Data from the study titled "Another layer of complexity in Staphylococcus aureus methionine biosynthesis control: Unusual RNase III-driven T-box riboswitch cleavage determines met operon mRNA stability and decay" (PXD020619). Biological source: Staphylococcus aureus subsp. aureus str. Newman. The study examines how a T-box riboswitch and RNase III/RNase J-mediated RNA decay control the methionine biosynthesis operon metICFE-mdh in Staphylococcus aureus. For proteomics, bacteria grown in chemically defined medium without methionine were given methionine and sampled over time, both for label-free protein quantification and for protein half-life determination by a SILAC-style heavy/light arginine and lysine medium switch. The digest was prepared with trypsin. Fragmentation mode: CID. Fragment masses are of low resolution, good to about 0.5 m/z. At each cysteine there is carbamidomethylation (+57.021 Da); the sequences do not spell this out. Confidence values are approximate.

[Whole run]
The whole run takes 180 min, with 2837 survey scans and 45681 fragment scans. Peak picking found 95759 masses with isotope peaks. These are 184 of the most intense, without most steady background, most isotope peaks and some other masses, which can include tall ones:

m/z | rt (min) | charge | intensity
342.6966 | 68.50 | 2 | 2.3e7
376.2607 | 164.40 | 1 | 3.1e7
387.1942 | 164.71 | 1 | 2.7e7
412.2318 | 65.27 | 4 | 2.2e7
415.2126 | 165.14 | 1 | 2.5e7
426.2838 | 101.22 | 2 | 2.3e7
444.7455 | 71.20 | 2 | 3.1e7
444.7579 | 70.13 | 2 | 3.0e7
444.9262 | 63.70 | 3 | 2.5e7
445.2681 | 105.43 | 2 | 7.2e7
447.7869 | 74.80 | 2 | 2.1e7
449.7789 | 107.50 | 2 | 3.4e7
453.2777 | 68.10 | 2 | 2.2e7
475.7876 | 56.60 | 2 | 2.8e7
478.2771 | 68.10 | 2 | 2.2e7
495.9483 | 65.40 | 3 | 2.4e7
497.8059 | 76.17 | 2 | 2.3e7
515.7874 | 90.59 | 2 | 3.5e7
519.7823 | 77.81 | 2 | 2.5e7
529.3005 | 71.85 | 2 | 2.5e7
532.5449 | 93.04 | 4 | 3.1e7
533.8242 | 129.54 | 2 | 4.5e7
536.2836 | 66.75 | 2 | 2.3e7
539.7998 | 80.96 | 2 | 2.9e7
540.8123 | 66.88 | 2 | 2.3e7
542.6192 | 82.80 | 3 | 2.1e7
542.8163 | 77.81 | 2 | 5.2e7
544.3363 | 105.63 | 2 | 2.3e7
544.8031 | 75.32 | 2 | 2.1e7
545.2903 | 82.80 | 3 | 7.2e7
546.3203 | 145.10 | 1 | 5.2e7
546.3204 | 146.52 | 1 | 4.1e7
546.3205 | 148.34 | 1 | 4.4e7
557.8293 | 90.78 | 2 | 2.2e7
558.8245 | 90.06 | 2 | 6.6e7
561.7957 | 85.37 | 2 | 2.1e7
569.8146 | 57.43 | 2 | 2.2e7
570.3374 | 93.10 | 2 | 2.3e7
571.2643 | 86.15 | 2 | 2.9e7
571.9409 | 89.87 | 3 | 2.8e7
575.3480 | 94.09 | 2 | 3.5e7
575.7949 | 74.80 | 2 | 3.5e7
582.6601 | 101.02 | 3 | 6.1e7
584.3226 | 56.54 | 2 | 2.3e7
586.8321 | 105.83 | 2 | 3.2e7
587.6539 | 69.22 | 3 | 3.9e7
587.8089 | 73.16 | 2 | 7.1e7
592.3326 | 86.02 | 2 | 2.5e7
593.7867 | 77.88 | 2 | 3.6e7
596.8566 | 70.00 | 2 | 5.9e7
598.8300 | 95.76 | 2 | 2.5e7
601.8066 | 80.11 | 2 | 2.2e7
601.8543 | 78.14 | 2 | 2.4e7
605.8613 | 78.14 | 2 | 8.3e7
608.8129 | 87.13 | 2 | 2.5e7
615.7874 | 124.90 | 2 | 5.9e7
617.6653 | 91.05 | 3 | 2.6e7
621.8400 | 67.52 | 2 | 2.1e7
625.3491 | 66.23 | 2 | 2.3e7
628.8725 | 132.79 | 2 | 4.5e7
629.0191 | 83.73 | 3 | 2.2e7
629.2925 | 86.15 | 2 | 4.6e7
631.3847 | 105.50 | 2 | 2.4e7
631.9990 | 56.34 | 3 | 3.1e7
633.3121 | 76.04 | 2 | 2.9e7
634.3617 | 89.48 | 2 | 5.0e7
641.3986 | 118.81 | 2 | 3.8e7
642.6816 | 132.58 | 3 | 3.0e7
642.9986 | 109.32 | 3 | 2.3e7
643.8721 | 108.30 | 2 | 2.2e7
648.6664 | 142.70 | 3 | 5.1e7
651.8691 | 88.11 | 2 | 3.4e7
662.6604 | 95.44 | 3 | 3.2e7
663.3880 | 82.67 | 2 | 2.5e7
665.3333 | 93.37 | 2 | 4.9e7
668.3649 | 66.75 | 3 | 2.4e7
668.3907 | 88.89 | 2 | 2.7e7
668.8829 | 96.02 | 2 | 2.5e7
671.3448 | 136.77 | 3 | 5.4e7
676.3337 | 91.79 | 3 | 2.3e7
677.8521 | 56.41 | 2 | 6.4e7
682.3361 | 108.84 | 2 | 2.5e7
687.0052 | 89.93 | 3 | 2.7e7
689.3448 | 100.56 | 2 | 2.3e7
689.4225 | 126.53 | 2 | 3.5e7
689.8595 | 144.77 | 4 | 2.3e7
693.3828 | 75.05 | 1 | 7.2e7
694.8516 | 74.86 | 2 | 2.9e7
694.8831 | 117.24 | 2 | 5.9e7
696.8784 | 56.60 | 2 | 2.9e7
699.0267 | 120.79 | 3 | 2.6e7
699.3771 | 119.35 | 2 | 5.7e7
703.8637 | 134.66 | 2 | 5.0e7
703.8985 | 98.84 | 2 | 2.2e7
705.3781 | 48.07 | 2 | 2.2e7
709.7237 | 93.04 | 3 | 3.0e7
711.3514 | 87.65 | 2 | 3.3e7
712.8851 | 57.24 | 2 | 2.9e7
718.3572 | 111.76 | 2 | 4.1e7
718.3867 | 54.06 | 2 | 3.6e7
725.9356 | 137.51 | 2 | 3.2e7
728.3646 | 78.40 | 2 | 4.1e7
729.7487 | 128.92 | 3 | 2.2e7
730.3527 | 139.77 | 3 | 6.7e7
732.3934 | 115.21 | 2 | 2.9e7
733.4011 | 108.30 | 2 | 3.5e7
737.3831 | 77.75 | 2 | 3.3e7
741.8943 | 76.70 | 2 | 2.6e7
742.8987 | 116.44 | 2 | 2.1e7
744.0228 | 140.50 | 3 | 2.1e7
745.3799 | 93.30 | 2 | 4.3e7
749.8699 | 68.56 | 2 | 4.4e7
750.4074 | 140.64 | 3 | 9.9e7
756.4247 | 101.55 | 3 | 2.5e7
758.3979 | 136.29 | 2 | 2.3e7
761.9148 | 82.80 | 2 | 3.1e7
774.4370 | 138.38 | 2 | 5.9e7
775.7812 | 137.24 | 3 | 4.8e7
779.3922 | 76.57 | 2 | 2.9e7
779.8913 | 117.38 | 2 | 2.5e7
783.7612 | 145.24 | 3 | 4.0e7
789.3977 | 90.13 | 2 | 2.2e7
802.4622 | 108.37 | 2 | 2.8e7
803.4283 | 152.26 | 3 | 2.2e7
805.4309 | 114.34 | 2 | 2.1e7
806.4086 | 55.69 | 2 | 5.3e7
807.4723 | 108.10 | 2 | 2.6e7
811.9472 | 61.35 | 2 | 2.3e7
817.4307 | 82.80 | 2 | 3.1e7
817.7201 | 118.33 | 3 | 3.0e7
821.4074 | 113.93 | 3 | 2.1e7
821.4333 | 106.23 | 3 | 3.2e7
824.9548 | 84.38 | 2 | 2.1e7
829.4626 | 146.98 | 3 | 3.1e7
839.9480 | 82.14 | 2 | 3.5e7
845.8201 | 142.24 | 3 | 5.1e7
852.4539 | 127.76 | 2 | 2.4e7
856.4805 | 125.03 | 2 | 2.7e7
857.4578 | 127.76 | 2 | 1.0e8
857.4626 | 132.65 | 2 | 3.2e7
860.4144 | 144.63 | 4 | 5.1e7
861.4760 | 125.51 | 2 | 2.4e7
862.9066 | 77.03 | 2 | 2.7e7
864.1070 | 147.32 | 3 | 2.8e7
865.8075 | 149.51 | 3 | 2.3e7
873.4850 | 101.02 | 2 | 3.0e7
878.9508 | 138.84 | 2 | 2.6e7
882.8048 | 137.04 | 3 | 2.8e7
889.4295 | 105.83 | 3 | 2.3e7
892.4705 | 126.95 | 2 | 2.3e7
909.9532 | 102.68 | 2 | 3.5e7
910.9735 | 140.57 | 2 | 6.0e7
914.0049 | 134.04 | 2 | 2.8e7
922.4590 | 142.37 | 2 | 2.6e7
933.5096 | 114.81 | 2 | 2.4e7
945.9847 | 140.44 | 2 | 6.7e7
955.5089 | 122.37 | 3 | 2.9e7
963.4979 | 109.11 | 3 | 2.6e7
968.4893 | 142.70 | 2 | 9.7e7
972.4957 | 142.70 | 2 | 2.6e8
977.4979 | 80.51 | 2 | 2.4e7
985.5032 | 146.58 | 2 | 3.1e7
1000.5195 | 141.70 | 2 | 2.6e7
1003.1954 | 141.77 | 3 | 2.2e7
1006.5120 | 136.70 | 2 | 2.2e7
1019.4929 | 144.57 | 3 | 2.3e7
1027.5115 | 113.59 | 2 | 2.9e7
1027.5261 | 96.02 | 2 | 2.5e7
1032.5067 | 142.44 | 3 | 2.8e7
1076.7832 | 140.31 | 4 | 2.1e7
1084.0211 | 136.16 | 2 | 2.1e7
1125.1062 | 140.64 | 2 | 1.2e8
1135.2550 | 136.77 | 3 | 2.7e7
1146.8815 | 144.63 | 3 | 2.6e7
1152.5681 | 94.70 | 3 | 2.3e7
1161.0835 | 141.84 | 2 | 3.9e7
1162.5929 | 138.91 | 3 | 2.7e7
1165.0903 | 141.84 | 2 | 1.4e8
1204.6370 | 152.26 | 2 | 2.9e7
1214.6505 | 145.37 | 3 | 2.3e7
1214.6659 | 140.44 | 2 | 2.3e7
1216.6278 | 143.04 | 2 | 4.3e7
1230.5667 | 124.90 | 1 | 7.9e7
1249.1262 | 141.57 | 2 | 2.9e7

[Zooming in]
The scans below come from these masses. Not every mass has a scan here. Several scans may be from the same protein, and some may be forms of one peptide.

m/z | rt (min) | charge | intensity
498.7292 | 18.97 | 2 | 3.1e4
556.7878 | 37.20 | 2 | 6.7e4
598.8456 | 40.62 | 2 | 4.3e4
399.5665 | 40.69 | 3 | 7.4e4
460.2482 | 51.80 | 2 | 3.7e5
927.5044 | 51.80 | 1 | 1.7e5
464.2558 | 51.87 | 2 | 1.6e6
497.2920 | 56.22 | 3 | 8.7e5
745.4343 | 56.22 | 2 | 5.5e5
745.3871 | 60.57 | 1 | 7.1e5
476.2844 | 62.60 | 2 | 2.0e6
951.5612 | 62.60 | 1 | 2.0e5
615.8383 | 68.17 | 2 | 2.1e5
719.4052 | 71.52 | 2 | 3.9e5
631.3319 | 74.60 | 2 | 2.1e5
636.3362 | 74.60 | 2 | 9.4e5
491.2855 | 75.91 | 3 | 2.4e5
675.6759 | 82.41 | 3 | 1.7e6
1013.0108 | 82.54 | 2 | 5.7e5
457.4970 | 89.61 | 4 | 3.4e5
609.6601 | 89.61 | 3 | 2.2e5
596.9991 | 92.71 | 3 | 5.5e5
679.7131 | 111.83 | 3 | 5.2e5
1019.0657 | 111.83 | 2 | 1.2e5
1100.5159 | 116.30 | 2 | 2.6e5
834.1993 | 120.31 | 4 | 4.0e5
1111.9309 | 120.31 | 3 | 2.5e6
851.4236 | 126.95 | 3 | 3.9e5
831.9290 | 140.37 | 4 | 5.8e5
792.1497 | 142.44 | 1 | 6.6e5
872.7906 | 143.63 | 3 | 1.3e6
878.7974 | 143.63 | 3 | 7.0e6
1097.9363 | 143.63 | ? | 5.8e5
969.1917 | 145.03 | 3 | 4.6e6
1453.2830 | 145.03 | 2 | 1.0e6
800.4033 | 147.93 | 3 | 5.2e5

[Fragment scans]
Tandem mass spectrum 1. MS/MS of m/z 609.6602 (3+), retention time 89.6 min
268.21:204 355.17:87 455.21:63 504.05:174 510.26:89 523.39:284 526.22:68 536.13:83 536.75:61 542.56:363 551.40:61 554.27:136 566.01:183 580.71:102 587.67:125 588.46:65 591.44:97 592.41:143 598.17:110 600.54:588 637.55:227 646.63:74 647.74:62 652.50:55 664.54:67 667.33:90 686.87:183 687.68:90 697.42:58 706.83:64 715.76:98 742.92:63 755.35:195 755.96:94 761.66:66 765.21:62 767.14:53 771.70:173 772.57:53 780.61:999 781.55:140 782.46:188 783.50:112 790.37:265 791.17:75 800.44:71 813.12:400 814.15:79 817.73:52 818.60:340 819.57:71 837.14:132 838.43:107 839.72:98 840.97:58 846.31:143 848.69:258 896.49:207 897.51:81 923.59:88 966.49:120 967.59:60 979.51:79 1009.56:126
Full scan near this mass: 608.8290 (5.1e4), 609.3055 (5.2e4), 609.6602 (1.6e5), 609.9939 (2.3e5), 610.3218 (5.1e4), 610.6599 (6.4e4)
Fragment assignments: y2 = 268.21, y4 = 510.26, y5 = 646.63, y6 = 761.66, y7 = 818.60, y9++ = 523.39, y11++ = 637.55, y12++ = 686.87, y14++ = 813.12, y14+++ = 542.56, y15++ = 848.69, b4 = 455.21, b5 = 554.27, b6 = 667.33, b7 = 782.46, b8 = 896.49, b9 = 1009.56, b11++ = 591.44, b14++ = 780.61, b15++ = 837.14, y15-H2O++ = 839.72, b14-H2O++ = 771.70, b7 isotope = 783.50, y7 isotope = 819.57, b8 isotope = 897.51
Candidates:
  MADHVIDNLGDK[Label:13C(6)15N(2)]LELK[Label:13C(6)15N(2)]: 0.99
Source protein: Dephospho-CoA kinase (coaE, P63830)

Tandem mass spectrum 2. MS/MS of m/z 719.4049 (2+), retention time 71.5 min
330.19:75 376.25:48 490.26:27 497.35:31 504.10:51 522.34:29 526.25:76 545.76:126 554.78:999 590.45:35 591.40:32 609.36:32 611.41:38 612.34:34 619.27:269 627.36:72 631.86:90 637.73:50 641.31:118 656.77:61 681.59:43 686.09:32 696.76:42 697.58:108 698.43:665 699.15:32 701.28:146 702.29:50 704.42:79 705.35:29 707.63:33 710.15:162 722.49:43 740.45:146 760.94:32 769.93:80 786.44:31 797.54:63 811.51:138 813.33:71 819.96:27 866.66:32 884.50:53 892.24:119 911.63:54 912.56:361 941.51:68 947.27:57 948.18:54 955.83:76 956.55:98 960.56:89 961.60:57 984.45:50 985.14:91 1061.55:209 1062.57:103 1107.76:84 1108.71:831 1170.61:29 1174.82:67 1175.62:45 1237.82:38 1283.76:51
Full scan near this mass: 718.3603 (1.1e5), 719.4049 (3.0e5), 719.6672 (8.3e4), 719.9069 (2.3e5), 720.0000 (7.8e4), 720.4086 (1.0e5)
Fragment assignments: y4 = 497.35, y6 = 641.31, y7 = 698.43, y8 = 811.51, y9 = 912.56, y11 = 1108.71, y11++ = 554.78, y12 = 1237.82, y12++ = 619.27, b3 = 330.19, b5 = 526.25, b6 = 627.36, b7 = 740.45, b8 = 797.54, b9 = 884.50, b10 = 941.51, b12 = 1170.61, b13 = 1283.76, y11-H2O++ = 545.76, b6-H2O = 609.36, b7-H2O = 722.49
Candidates:
  SLEPVTIGSGTQIK[Label:13C(6)15N(2)]: 0.99
Source protein: Penicillin-binding protein 1 (pbpA, A0A0H3K8A4)

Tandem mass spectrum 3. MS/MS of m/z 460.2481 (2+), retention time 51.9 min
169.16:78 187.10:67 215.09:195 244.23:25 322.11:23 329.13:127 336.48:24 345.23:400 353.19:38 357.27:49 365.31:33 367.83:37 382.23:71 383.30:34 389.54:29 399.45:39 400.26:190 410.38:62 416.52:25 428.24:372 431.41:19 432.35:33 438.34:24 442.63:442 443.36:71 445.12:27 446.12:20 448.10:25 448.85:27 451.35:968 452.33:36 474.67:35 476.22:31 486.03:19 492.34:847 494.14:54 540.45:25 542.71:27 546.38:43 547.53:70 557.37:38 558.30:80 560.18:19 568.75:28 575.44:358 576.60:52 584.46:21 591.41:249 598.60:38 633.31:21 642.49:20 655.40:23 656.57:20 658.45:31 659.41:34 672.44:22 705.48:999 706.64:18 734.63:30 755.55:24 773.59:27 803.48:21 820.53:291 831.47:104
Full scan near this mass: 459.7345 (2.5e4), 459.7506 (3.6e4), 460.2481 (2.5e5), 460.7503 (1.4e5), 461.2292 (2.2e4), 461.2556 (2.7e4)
Fragment assignments: y3 = 345.23, y4 = 492.34, y5 = 591.41, y6 = 705.48, y7 = 820.53, b2 = 215.09, b3 = 329.13, b4 = 428.24, b5 = 575.44, b6 = 672.44, y7-NH3 = 803.48, b5-H2O = 557.37, b5-NH3 = 558.30, b6-NH3 = 655.40, a2 = 187.10, a4 = 400.26, prec-H2O++ = 451.35, b5 isotope = 576.60, y6 isotope = 706.64
Candidates:
  VDNVFPTK: 0.99
Source protein: PTS system glucose-specific EIIA component (crr, Q93P61)

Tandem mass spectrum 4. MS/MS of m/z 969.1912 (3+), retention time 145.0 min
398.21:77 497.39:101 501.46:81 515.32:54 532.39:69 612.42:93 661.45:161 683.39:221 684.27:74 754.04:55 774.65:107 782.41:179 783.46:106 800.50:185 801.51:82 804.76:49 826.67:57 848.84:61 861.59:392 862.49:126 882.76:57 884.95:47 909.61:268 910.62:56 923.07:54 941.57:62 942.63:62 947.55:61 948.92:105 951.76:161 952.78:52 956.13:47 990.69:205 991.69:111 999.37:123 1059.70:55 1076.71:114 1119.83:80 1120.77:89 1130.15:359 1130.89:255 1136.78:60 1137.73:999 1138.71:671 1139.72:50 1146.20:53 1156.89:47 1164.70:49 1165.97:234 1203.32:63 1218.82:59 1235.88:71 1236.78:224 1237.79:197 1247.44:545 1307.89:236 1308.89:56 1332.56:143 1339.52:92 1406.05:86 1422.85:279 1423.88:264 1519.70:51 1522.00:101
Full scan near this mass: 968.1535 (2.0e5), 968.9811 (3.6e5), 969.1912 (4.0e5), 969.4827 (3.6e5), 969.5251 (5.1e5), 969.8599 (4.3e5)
Fragment assignments: y4 = 501.46, y8 = 909.61, y10 = 1137.73, y20++ = 1130.15, y20+++ = 754.04, y21++ = 1165.97, y22++ = 1247.44, y24++ = 1339.52, b16++ = 884.95, b17++ = 942.63, b18++ = 999.37, b22++ = 1203.32, y8 isotope = 910.62, y10 isotope = 1138.71
Candidates:
  DIAIYAPLTGEFVK[Label:13C(6)15N(2)]IEDIPDPVFAQK[Label:13C(6)15N(2)]: 0.90
Source protein: PTS system glucose-specific EIIA component (crr, Q93P61)

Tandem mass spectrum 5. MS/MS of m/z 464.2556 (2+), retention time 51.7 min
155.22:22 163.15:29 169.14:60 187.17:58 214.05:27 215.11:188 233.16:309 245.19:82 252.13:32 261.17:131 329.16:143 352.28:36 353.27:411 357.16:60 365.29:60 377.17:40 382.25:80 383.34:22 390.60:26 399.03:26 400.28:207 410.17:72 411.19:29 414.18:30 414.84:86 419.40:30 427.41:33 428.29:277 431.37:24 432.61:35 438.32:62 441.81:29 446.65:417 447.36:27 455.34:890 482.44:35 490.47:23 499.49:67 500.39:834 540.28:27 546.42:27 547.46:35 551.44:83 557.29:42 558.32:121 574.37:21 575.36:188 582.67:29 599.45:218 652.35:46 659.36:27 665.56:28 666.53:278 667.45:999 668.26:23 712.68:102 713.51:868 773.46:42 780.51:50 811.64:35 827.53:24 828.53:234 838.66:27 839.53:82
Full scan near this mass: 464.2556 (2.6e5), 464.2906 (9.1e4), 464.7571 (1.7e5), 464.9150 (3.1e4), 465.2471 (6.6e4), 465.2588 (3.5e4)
Against scan 3, this peptide measures about 8.01 Da heavier. Recurring here: that scan's b2, b3, b4 and b5. Shifted by that mass: that scan's y3 to 353.27, y4 to 500.39, y5 to 599.45, y6 to 713.51, y7 to 828.53.
Fragment assignments: y1 = 155.22, y3 = 353.27, y4 = 500.39, y5 = 599.45, y6 = 713.51, y7 = 828.53, y7++ = 414.84, b2 = 215.11, b3 = 329.16, b4 = 428.29, b5 = 575.36, b7 = 773.46, y4-H2O = 482.44, b5-H2O = 557.29, b5-NH3 = 558.32, a2 = 187.17, a4 = 400.28, prec-H2O++ = 455.34
Candidates:
  VDNVFPTK[Label:13C(6)15N(2)]: 0.99
Source protein: PTS system glucose-specific EIIA component (crr, Q93P61)

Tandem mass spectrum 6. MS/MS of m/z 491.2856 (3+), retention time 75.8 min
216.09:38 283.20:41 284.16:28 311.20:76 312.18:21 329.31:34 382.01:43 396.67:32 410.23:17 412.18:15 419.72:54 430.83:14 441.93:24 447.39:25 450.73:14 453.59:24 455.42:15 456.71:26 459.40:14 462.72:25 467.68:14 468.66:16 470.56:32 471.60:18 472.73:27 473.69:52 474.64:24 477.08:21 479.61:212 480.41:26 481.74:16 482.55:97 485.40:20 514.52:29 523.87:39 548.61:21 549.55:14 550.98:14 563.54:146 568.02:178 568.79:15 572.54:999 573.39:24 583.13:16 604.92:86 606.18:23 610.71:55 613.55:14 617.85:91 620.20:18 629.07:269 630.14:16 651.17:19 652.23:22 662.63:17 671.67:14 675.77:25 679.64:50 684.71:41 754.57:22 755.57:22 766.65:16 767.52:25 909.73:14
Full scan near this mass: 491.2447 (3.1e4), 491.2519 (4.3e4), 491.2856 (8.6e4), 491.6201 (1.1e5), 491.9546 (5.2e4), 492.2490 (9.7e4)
Fragment assignments: y4 = 548.61, y8++ = 523.87, y9++ = 572.54, y10++ = 629.07, y11++ = 679.64, b2 = 216.09, b3 = 329.31, b5 or y9-H2O++ = 563.54
Candidates:
  NTIPHTFLHLIR[Label:13C(6)15N(4)]: 0.98
Source protein: Dihydrofolate reductase (folA, P0A017)

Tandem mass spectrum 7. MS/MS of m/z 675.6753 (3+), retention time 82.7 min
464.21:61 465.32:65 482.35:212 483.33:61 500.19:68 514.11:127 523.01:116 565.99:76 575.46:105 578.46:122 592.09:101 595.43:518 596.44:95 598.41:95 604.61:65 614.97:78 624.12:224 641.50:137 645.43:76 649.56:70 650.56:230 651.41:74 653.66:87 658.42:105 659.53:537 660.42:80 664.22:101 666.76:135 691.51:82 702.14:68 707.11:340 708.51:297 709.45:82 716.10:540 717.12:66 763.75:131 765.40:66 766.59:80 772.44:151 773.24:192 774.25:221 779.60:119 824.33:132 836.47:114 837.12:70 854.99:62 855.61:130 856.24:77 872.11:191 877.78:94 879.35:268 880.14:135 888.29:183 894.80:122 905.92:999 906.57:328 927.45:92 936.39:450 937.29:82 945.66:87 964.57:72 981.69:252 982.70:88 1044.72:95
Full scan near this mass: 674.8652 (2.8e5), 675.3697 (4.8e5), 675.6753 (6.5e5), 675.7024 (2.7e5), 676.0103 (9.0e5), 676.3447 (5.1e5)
Fragment assignments: y4 = 482.35, y5 = 595.43, y6 = 708.51, y7 = 779.60, y9 = 981.69, y14++ = 766.59, y15++ = 824.33, y16++ = 888.29, b9 = 1044.72, b9++ = 523.01, b11++ = 624.12, b12++ = 659.53, b13++ = 716.10, b14++ = 772.44, b15++ = 836.47, b16++ = 872.11, b17++ = 936.39, y4-NH3 = 465.32, y6-NH3 = 691.51, y9-NH3 = 964.57, b11-H2O++ = 614.97, b13-H2O++ = 707.11, y4 isotope = 483.33, y5 isotope = 596.44, y6 isotope = 709.45, y9 isotope = 982.70
Candidates:
  SYQDVHQSVSDALIQAQK[Label:13C(6)15N(2)]: 0.99
Source protein: Uncharacterized protein (NWMN_1102, A0A0H3KFX5)

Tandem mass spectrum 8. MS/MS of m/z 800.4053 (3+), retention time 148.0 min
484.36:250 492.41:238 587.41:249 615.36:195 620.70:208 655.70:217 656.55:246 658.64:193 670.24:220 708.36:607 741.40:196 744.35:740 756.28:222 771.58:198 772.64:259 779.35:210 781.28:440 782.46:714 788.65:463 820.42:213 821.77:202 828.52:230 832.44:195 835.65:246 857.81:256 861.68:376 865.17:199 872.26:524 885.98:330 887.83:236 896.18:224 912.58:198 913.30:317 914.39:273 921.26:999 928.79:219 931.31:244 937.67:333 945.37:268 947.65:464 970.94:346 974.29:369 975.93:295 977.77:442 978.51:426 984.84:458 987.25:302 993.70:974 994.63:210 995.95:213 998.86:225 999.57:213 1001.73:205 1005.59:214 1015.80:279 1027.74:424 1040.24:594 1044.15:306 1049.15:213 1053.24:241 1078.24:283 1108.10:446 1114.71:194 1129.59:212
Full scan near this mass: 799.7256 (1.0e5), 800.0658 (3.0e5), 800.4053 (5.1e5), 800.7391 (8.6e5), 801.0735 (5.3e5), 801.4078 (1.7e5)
Fragment assignments: y6 = 744.35, y16++ = 945.37, y17++ = 993.70, b7 = 741.40, b15++ = 828.52, b16++ = 872.26, b18++ = 987.25, b20++ = 1108.10, y9 or y19++ = 1114.71
Candidates:
  NGLEPTEVANFLEQLSTEIER[Label:13C(6)15N(4)]: 0.50
Source protein: Uncharacterized protein (NWMN_1102, A0A0H3KFX5), if the peptide is right

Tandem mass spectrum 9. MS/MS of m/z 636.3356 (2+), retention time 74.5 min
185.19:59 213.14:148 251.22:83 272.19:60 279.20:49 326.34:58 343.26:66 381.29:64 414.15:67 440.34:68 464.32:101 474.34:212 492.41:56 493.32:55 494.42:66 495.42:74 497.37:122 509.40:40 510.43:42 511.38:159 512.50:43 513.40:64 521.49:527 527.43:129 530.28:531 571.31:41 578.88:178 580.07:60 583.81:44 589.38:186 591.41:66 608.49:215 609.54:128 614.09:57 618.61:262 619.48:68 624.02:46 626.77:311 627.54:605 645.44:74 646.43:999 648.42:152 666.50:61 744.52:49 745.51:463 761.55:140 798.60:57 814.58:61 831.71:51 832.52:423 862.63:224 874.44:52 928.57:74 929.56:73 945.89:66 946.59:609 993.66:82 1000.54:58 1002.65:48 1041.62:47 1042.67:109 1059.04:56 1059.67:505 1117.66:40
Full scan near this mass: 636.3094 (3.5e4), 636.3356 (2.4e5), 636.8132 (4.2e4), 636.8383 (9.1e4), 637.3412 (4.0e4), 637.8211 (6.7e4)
Fragment assignments: y2 = 272.19, y3 = 343.26, y4 = 474.34, y5 = 589.38, y6 = 646.43, y7 = 745.51, y8 = 832.52, y9 = 946.59, y10 = 1059.67, y10++ = 530.28, b2 = 213.14, b4 = 440.34, b5 = 527.43, b8 = 798.60, b10 = 1000.54, y8-H2O = 814.58, y9-H2O = 928.57, y10-H2O = 1041.62, y10-NH3 = 1042.67, y10-H2O++ = 521.49, b5-H2O = 509.40, b5-NH3 = 510.43, b6-H2O = 608.49, b7-NH3 = 666.50, prec-H2O++ = 627.54
Candidates:
  LVINSVGDMASR[Label:13C(6)15N(4)]: 0.99
Source protein: Histidine--tRNA ligase (hisS, A6QHH3)

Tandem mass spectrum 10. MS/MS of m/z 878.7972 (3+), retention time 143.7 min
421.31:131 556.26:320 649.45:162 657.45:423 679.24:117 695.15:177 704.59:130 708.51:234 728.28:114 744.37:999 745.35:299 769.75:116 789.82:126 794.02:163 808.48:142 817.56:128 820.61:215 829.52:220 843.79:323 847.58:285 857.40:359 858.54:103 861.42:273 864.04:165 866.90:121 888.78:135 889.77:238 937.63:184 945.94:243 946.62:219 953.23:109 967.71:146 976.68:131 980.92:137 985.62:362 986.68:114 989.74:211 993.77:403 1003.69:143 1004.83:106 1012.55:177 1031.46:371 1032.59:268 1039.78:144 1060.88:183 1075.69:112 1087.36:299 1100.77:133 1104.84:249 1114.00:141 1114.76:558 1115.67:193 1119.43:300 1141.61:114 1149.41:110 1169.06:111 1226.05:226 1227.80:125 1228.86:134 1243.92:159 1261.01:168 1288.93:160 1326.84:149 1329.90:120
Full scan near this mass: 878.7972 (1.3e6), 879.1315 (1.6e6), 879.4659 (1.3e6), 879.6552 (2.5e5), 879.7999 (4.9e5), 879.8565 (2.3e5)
Fragment assignments: y4 = 556.26, y5 = 657.45, y6 = 744.37, y7 = 857.40, y8 = 985.62, y10 = 1227.80, y17++ = 993.77, b6 = 649.45, b8 = 847.58, b9 = 976.68, b10 = 1075.69, b13++ = 704.59, b16++ = 889.77, b18++ = 989.74, b20++ = 1104.84, b22++ = 1226.05, b8-H2O = 829.52, y9 or y19++ = 1114.76, y6 isotope = 745.35, y7 isotope = 858.54, y8 isotope = 986.68
Candidates:
  VK[Label:13C(6)15N(2)]NGLEPTEVANFLEQLSTEIER[Label:13C(6)15N(4)]: 0.99
Source protein: Uncharacterized protein (NWMN_1102, A0A0H3KFX5)

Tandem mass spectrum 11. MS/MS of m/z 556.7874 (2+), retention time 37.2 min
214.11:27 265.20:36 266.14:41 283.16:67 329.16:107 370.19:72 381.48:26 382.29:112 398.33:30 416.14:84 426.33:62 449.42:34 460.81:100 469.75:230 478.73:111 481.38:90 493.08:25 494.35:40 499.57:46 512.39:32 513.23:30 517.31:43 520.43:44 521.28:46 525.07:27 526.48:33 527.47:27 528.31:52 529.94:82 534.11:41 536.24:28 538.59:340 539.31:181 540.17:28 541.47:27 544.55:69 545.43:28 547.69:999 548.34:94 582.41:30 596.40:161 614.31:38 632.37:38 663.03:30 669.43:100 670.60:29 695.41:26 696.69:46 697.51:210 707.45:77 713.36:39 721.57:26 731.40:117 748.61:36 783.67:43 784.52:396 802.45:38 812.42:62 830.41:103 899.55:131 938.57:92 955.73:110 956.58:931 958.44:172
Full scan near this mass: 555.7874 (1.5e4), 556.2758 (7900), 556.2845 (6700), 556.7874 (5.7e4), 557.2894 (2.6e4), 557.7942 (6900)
Fragment assignments: y2 = 283.16, y3 = 382.29, y4 = 481.38, y5 = 596.40, y6 = 697.51, y7 = 784.52, y8 = 899.55, y9 = 956.58, y9++ = 478.73, y10++ = 528.31, b3 = 214.11, b4 = 329.16, b5 = 416.14, b6 = 517.31, b7 = 632.37, b8 = 731.40, b9 = 830.41, b10 = 958.44, y2-H2O = 265.20, y9-H2O = 938.57, y9-H2O++ = 469.75, b7-H2O = 614.31, b8-H2O = 713.36, b9-H2O = 812.42, a9 = 802.45, prec-H2O++ = 547.69
Candidates:
  GVGDSTDVVQK[Label:13C(6)15N(2)]: 0.99
Source protein: Histidine--tRNA ligase (hisS, A6QHH3)

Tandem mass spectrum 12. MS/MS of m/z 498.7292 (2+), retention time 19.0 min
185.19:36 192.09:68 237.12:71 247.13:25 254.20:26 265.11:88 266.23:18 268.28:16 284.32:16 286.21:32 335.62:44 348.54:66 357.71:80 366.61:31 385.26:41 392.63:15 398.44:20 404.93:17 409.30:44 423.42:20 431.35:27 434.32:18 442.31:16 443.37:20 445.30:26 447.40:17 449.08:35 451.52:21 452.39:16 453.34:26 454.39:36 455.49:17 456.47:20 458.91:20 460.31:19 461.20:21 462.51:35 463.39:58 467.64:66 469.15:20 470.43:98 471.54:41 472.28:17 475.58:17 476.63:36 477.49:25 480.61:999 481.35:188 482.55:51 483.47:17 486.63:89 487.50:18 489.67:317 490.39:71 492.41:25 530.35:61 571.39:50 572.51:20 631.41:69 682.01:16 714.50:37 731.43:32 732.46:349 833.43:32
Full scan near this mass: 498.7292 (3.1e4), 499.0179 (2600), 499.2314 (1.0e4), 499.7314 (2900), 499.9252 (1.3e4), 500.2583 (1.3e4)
Fragment assignments: y1 = 185.19, y3 = 443.37, y4 = 530.35, y5 = 631.41, y6 = 732.46, y7 = 833.43, b2 = 265.11, y6-H2O = 714.50, y6-H2O++ = 357.71, b2-H2O = 247.13, a2 = 237.12, prec-H2O++ = 489.67
Candidates:
  YTTTSEER[Label:13C(6)15N(4)]: 0.99
Source protein: Cell division protein SepF (sepF, A6QG89)

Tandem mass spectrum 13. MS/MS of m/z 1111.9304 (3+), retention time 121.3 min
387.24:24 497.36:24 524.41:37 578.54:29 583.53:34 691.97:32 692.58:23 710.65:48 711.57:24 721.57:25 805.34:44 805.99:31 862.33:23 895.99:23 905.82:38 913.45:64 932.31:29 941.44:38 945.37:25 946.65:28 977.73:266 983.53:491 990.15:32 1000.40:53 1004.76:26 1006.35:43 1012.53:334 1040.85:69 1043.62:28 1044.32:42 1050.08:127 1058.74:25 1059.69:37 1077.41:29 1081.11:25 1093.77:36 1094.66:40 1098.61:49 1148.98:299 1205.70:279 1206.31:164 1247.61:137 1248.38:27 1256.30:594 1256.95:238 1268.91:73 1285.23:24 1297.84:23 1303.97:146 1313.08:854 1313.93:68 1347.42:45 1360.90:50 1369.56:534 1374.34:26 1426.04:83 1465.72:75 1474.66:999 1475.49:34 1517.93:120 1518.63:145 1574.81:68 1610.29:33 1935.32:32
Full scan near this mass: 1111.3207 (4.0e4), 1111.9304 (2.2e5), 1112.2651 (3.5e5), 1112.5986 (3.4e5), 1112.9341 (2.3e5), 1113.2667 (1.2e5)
Fragment assignments: y5 = 578.54, y16++ = 905.82, y19++ = 1040.85, y21++ = 1148.98, y22++ = 1205.70, y23++ = 1256.30, y25++ = 1369.56, y26++ = 1426.04, y27++ = 1474.66, y27+++ = 983.53, y28++ = 1517.93, y28+++ = 1012.53, y29+++ = 1050.08, b4 = 387.24, y24-H2O++ = 1303.97, y23-NH3++ or y23-H2O++ = 1247.61, y24++ or b25-H2O++ = 1313.08
Candidates:
  SVISPIIITNTDQAASINIYDENAVIK[Label:13C(6)15N(2)]GETK[Label:13C(6)15N(2)]: 0.99
Source protein: PTS system glucose-specific EIIA component (crr, Q93P61)

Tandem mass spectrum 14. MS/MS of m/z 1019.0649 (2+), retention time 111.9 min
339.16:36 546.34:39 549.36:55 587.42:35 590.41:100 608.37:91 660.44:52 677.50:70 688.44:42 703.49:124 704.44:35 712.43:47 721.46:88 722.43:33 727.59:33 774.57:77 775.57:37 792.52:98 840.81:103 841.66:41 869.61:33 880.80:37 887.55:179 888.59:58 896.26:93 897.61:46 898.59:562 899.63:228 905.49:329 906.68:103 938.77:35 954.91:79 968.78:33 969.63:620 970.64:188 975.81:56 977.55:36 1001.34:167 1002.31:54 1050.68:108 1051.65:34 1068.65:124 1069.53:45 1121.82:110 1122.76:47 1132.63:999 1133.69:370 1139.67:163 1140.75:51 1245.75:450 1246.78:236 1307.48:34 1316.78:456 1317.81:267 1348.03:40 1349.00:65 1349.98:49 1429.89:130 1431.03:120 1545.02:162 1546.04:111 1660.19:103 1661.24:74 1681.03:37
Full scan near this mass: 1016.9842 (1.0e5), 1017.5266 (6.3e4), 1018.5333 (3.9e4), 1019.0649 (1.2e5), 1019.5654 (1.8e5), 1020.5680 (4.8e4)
Fragment assignments: y5 = 587.42, y6 = 688.44, y8 = 898.59, y9 = 969.63, y10 = 1132.63, y11 = 1245.75, y12 = 1316.78, y13 = 1429.89, y14 = 1545.02, y15 = 1681.03, b5 = 608.37, b6 = 721.46, b7 = 792.52, b8 = 905.49, b9 = 1068.65, b10 = 1139.67, y16-H2O++ = 896.26, b3-H2O = 339.16, b5-H2O = 590.41, b6-H2O = 703.49, b7-H2O = 774.57, b8-H2O = 887.55, b9-H2O = 1050.68, b6 isotope = 722.43, y8 isotope = 899.63, b8 isotope = 906.68, y9 isotope = 970.64, b9 isotope = 1069.53, y10 isotope = 1133.69, b10 isotope = 1140.75, y11 isotope = 1246.78, y12 isotope = 1317.81, y13 isotope = 1431.03, y14 isotope = 1546.04
Candidates:
  EVQK[Label:13C(6)15N(2)]DIAIYAPLTGEFVK[Label:13C(6)15N(2)]: 0.99
Source protein: PTS system glucose-specific EIIA component (crr, Q93P61)

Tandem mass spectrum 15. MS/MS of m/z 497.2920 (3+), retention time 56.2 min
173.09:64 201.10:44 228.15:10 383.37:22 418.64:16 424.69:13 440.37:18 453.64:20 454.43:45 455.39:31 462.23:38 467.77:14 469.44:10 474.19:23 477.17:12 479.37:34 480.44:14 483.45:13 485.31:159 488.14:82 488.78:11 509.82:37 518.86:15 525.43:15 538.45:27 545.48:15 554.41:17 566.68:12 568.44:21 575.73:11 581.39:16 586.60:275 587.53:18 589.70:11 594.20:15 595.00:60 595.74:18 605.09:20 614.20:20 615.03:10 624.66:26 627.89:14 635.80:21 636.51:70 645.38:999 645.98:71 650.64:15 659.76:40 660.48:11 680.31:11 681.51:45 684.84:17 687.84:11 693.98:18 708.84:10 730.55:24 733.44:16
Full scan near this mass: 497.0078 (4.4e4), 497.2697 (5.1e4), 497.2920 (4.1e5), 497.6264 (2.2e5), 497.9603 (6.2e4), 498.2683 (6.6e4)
Fragment assignments: y3 = 383.37, y4 = 454.43, y10++ = 538.45, y12++ = 645.38, b2 = 201.10
Candidates:
  SITLR[Label:13C(6)15N(4)]PEGTAAVVR[Label:13C(6)15N(4)]: 0.99
Source protein: Histidine--tRNA ligase (hisS, A6QHH3)

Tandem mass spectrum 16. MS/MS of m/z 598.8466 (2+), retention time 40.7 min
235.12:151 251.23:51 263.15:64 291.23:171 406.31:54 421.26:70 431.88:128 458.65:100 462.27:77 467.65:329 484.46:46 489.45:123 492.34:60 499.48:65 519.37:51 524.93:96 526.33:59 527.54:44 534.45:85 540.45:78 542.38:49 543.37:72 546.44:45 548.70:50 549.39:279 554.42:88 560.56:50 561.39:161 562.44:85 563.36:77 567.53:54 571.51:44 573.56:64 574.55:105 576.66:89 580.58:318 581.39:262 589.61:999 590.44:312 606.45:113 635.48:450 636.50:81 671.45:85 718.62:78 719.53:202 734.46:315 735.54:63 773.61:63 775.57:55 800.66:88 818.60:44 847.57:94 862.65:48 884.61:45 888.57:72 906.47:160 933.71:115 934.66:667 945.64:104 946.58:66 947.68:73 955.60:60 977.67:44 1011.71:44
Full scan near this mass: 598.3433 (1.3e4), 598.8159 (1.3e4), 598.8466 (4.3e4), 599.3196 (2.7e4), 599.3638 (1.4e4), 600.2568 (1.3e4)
Fragment assignments: y2 = 291.23, y3 = 406.31, y4 = 519.37, y5 = 606.45, y6 = 719.53, y7 = 847.57, y8 = 934.66, y8++ = 467.65, y9++ = 549.39, b2 = 263.15, b8 = 906.47, b7-H2O = 773.61, b8-H2O = 888.57, a2 = 235.12, prec-H2O++ = 589.61
Candidates:
  VYSQISIDK[Label:13C(6)15N(2)]K[Label:13C(6)15N(2)]: 0.99
Source protein: Dephospho-CoA kinase (coaE, P63830)

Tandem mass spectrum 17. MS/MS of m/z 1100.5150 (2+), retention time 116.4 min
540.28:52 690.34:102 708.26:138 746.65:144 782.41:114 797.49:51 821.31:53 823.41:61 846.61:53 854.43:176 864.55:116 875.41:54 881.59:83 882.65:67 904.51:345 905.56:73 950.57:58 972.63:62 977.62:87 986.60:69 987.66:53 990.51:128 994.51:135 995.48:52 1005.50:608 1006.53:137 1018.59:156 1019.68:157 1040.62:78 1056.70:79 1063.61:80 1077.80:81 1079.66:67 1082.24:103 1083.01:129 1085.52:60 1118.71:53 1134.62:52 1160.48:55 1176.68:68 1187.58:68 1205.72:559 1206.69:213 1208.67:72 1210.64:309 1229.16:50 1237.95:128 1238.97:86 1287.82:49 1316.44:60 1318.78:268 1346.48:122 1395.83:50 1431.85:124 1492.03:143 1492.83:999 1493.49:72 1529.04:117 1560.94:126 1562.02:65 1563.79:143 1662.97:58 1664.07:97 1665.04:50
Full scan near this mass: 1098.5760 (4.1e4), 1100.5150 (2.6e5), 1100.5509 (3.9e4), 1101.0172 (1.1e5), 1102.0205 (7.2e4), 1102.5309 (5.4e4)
Fragment assignments: y7 = 854.43, y8 = 1040.62, y10 = 1210.64, y12 = 1395.83, y13 = 1492.83, y14 = 1563.79, y14++ = 782.41, y16++ = 875.41, b7 = 708.26, b10 = 990.51, b12 = 1160.48, b13 = 1346.48, y9-H2O = 1079.66, b7-H2O = 690.34, b11-H2O = 1085.52
Candidates:
  GMFDGEAPGQIGWSNELQQK[Label:13C(6)15N(2)]: 0.90
Source protein: Penicillin-binding protein 1 (pbpA, A0A0H3K8A4)

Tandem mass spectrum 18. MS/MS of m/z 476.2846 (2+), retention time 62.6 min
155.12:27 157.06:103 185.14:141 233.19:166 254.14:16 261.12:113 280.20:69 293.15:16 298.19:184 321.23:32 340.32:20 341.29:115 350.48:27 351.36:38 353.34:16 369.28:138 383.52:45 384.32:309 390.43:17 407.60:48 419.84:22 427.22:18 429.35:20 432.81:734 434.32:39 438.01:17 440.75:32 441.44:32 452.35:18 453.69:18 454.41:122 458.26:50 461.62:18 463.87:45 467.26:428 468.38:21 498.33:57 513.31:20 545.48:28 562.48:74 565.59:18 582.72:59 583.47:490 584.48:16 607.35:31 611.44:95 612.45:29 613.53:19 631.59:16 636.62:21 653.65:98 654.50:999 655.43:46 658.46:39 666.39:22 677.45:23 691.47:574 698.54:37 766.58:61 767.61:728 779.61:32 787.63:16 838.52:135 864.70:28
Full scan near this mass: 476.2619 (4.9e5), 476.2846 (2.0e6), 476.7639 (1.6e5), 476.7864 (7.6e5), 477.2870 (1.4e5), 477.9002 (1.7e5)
Fragment assignments: y1 = 155.12, y3 = 341.29, y4 = 454.41, y5 = 583.47, y6 = 654.50, y7 = 767.61, y7++ = 384.32, y8 = 864.70, y8++ = 432.81, b2 = 185.14, b3 = 298.19, b4 = 369.28, b5 = 498.33, b6 = 611.44, b7 = 698.54, b3-H2O = 280.20, b4-H2O = 351.36, b8-H2O = 779.61, a2 = 157.06, prec-H2O++ = 467.26, y5 isotope = 584.48, b6 isotope = 612.45, y6 isotope = 655.43
Candidates:
  SPLAEISVK[Label:13C(6)15N(2)]: 0.99
Source protein: HTH-type transcriptional regulator SarZ (sarZ, Q99RP3)

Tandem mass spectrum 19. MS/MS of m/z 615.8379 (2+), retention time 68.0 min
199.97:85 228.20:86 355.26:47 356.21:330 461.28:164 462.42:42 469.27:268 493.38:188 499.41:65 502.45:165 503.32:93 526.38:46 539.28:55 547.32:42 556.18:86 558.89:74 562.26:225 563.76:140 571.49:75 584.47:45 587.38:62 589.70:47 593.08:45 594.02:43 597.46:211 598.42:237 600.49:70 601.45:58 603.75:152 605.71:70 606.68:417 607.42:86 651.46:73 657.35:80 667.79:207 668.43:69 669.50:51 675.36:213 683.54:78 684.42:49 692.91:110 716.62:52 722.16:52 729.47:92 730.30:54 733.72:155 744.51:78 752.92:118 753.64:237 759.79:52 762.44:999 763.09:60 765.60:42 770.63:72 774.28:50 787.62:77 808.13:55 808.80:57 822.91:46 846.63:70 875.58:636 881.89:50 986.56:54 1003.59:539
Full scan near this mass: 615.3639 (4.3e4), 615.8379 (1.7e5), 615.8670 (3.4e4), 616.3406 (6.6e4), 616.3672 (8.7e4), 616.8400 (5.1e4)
Fragment assignments: y4 = 461.28, y5 = 562.26, y6 = 675.36, y7 = 762.44, y8 = 875.58, y9 = 1003.59, y9++ = 502.45, y10++ = 558.89, b2 = 228.20, b3 = 356.21, b4 = 469.27, y6-H2O = 657.35, y7-H2O = 744.51, y9-NH3 = 986.56, y9-H2O++ = 493.38, b5-NH3 = 539.28, b6-H2O = 651.46, prec-H2O++ = 606.68, y4 isotope = 462.42
Candidates:
  NLQISLTEQGK: 0.99
Source protein: HTH-type transcriptional regulator SarZ (sarZ, Q99RP3)

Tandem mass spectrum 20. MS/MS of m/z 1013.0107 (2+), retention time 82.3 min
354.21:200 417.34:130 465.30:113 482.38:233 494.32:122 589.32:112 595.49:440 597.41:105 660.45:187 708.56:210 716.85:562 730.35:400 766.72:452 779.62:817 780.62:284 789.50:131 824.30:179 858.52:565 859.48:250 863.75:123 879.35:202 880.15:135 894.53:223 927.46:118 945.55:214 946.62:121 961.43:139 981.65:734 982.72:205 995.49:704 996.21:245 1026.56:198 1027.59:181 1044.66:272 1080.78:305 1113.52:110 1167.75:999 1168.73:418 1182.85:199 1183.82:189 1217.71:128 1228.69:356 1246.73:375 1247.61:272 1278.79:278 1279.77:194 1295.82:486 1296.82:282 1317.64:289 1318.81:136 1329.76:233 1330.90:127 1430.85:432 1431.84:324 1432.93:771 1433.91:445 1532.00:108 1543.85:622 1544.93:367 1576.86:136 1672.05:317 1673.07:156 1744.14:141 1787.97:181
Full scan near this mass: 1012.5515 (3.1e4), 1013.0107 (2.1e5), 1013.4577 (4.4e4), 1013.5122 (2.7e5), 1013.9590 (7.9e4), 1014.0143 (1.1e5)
The same neutral mass as scan 7, in a different charge state and at about the same time. Recurring here: that scan's b9, y4, y5, y6, y7, y9, y14++ and y15++.
Fragment assignments: y3 = 354.21, y4 = 482.38, y5 = 595.49, y6 = 708.56, y7 = 779.62, y8 = 894.53, y9 = 981.65, y10 = 1080.78, y11 = 1167.75, y12 = 1295.82, y13 = 1432.93, y13++ = 716.85, y14 = 1532.00, y14++ = 766.72, y15++ = 824.30, b4 = 494.32, b6 = 730.35, b7 = 858.52, b8 = 945.55, b9 = 1044.66, b11 = 1246.73, b12 = 1317.64, b13 = 1430.85, b14 = 1543.85, b15 = 1672.05, y4-NH3 = 465.30, y12-NH3 = 1278.79, b8-H2O = 927.46, b9-H2O = 1026.56, b10-H2O = 1113.52, b11-H2O = 1228.69, y7 isotope = 780.62, b7 isotope = 859.48, b8 isotope = 946.62, y9 isotope = 982.72, y11 isotope = 1168.73, b11 isotope = 1247.61, y12-NH3 isotope = 1279.77, y12 isotope = 1296.82, b12 isotope = 1318.81, b13 isotope = 1431.84, y13 isotope = 1433.91, b14 isotope = 1544.93, b15 isotope = 1673.07
Candidates:
  SYQDVHQSVSDALIQAQK[Label:13C(6)15N(2)]: 0.99
Source protein: Uncharacterized protein (NWMN_1102, A0A0H3KFX5)

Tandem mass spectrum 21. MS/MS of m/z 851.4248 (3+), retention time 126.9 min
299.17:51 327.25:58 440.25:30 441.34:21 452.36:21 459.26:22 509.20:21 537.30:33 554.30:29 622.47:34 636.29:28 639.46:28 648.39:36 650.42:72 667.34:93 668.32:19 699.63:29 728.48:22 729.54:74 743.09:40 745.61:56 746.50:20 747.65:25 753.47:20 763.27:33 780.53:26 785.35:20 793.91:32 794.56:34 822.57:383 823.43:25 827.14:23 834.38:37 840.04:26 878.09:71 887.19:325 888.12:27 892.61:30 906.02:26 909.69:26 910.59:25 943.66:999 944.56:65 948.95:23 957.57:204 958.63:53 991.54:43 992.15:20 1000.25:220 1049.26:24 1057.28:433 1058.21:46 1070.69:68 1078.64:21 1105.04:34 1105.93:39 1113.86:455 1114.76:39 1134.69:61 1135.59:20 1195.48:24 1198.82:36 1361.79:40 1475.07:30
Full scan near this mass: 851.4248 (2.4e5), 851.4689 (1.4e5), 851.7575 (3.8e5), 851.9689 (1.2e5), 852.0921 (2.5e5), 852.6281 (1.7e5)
Fragment assignments: y4 = 452.36, y7 = 794.56, y10 = 1134.69, y12++ = 729.54, y13++ = 793.91, y15++ = 887.19, y16++ = 943.66, y17++ = 1000.25, y18++ = 1057.28, y19++ = 1113.86, b2 = 327.25, b3 = 440.25, b4 = 554.30, b5 = 667.34, b6 = 780.53, b4-NH3 = 537.30, b5-NH3 = 650.42, b9-NH3 = 1078.64, a2 = 299.17, y14++ or b13++ = 822.57, b5 isotope = 668.32, y10 isotope = 1135.59
Candidates:
  YYLNIIEGEWHPQDLNDSPLK[Label:13C(6)15N(2)]: 0.99
Source protein: Uncharacterized protein (NWMN_1848, A0A0H3KHK4)

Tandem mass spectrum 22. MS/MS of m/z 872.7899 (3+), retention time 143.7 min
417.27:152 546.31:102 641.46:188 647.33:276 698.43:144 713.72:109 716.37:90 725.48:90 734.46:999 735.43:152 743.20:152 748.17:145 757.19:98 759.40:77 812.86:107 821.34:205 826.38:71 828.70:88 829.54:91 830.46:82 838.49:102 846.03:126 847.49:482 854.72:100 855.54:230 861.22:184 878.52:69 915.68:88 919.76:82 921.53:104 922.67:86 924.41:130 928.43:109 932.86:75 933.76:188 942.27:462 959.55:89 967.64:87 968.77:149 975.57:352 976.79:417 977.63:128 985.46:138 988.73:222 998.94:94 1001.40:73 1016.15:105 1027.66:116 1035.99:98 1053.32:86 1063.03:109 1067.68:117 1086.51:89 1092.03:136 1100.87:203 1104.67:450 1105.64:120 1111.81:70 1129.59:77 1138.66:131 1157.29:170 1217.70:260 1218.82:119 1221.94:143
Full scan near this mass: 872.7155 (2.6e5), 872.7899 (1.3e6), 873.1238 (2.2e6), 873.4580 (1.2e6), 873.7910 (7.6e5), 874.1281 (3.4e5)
Fragment assignments: y3 = 417.27, y4 = 546.31, y5 = 647.33, y6 = 734.46, y7 = 847.49, y8 = 975.57, y9 = 1104.67, y10 = 1217.70, y17++ = 988.73, y18++ = 1053.32, b6 = 641.46, b10 = 1067.68, b11 = 1138.66, b14++ = 757.19, b17++ = 942.27, b21++ = 1157.29, b22++ = 1221.94, y6-H2O = 716.37, y7-H2O = 829.54, b18-H2O++ = 976.79, b20++ or y19-H2O++ = 1100.87, y6 isotope = 735.43, y9 isotope = 1105.64, y10 isotope = 1218.82
Candidates:
  VKNGLEPTEVANFLEQLSTEIER: 0.99
Source protein: Uncharacterized protein (NWMN_1102, A0A0H3KFX5)

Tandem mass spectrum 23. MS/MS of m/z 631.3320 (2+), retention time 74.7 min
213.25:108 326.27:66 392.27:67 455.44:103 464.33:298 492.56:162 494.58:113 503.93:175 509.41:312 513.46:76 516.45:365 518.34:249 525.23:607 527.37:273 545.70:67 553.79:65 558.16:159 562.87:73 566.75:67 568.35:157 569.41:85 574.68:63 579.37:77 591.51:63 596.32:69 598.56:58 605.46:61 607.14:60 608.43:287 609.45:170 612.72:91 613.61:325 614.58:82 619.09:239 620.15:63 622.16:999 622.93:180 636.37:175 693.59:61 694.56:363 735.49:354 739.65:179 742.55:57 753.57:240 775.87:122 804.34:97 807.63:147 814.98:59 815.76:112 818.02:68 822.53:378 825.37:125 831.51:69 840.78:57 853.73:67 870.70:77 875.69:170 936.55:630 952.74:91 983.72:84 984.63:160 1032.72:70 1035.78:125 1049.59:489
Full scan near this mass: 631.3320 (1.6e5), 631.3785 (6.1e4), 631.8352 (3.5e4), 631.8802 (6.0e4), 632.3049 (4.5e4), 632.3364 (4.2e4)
Against scan 9, this peptide measures about 10.01 Da lighter. Shared peaks include scan 9's b2 and b5. Shifted by that mass: that scan's y4 to 464.33, y5 to 579.37, y6 to 636.37, y7 to 735.49, y8 to 822.53.
Fragment assignments: y4 = 464.33, y5 = 579.37, y6 = 636.37, y7 = 735.49, y8 = 822.53, y9 = 936.55, y10 = 1049.59, y10++ = 525.23, b2 = 213.25, b3 = 326.27, b5 = 527.37, y10-H2O++ = 516.45, b5-H2O = 509.41, b6-H2O = 608.43, a6 = 598.56, prec-H2O++ = 622.16
Candidates:
  LVINSVGDMASR: 0.99
Source protein: Histidine--tRNA ligase (hisS, A6QHH3)

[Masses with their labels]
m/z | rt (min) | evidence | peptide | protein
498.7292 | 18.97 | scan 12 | YTTTSEER[Label:13C(6)15N(4)] | sepF
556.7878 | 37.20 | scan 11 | GVGDSTDVVQK[Label:13C(6)15N(2)] | hisS
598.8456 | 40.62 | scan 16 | VYSQISIDK[Label:13C(6)15N(2)]K[Label:13C(6)15N(2)] | coaE
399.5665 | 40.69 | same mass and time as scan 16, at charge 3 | VYSQISIDK[Label:13C(6)15N(2)]K[Label:13C(6)15N(2)] | coaE
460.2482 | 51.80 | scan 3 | VDNVFPTK | crr
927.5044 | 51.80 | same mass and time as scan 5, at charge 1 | VDNVFPTK[Label:13C(6)15N(2)] | crr
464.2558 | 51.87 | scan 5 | VDNVFPTK[Label:13C(6)15N(2)] | crr
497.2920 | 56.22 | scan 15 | SITLR[Label:13C(6)15N(4)]PEGTAAVVR[Label:13C(6)15N(4)] | hisS
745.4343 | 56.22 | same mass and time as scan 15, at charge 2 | SITLR[Label:13C(6)15N(4)]PEGTAAVVR[Label:13C(6)15N(4)] | hisS
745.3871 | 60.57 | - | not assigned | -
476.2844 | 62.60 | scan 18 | SPLAEISVK[Label:13C(6)15N(2)] | sarZ
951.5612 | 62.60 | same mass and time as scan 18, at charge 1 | SPLAEISVK[Label:13C(6)15N(2)] | sarZ
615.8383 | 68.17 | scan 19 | NLQISLTEQGK | sarZ
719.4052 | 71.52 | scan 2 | SLEPVTIGSGTQIK[Label:13C(6)15N(2)] | pbpA
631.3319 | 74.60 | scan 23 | LVINSVGDMASR | hisS
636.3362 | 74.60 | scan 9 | LVINSVGDMASR[Label:13C(6)15N(4)] | hisS
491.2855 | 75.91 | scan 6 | NTIPHTFLHLIR[Label:13C(6)15N(4)] | folA
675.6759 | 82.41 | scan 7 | SYQDVHQSVSDALIQAQK[Label:13C(6)15N(2)] | Uncharacterized protein (A0A0H3KFX5)
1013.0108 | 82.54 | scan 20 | SYQDVHQSVSDALIQAQK[Label:13C(6)15N(2)] | Uncharacterized protein (A0A0H3KFX5)
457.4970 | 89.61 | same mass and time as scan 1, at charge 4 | MADHVIDNLGDK[Label:13C(6)15N(2)]LELK[Label:13C(6)15N(2)] | coaE
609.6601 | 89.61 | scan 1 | MADHVIDNLGDK[Label:13C(6)15N(2)]LELK[Label:13C(6)15N(2)] | coaE
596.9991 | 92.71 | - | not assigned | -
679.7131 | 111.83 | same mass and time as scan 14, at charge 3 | EVQK[Label:13C(6)15N(2)]DIAIYAPLTGEFVK[Label:13C(6)15N(2)] | crr
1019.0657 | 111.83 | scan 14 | EVQK[Label:13C(6)15N(2)]DIAIYAPLTGEFVK[Label:13C(6)15N(2)] | crr
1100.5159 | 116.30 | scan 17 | GMFDGEAPGQIGWSNELQQK[Label:13C(6)15N(2)] | pbpA
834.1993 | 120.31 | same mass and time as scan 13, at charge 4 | SVISPIIITNTDQAASINIYDENAVIK[Label:13C(6)15N(2)]GETK[Label:13C(6)15N(2)] | crr
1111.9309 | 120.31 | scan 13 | SVISPIIITNTDQAASINIYDENAVIK[Label:13C(6)15N(2)]GETK[Label:13C(6)15N(2)] | crr
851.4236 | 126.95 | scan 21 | YYLNIIEGEWHPQDLNDSPLK[Label:13C(6)15N(2)] | Uncharacterized protein (A0A0H3KHK4)
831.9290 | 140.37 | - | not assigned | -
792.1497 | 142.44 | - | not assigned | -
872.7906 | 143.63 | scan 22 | VKNGLEPTEVANFLEQLSTEIER | Uncharacterized protein (A0A0H3KFX5)
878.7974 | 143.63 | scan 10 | VK[Label:13C(6)15N(2)]NGLEPTEVANFLEQLSTEIER[Label:13C(6)15N(4)] | Uncharacterized protein (A0A0H3KFX5)
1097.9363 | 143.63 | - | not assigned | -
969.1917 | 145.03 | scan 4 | DIAIYAPLTGEFVK[Label:13C(6)15N(2)]IEDIPDPVFAQK[Label:13C(6)15N(2)] | crr
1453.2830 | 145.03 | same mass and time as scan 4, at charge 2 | DIAIYAPLTGEFVK[Label:13C(6)15N(2)]IEDIPDPVFAQK[Label:13C(6)15N(2)] | crr
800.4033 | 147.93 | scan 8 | NGLEPTEVANFLEQLSTEIER[Label:13C(6)15N(4)] (only a guess) | Uncharacterized protein (A0A0H3KFX5), if the peptide is right

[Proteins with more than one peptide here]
- Scans 1 and 16: 2 peptides of Dephospho-CoA kinase (coaE, P63830). These scans cover residues 158-167 and 170-185 of its 207 residues.
- Scans 2 and 17: 2 peptides of Penicillin-binding protein 1 (pbpA, A0A0H3K8A4). These scans cover residues 400-419 and 621-634 of its 744 residues.
- Scans 3, 4, 5, 13 and 14: 4 peptides of PTS system glucose-specific EIIA component (crr, Q93P61). These scans cover residues 11-40, 63-70 and 129-159 of its 166 residues.
- Scans 7, 10, 20 and 22: 2 peptides of Uncharacterized protein (NWMN_1102, A0A0H3KFX5). These scans cover residues 16-38 and 59-76 of its 205 residues. Scan 8 may belong here too.
- Scans 9, 11, 15 and 23: 3 peptides of Histidine--tRNA ligase (hisS, A6QHH3). These scans cover residues 52-62, 74-87 and 161-172 of its 420 residues.
- Scans 18 and 19: 2 peptides of HTH-type transcriptional regulator SarZ (sarZ, Q99RP3). These scans cover residues 93-103 and 107-115 of its 148 residues.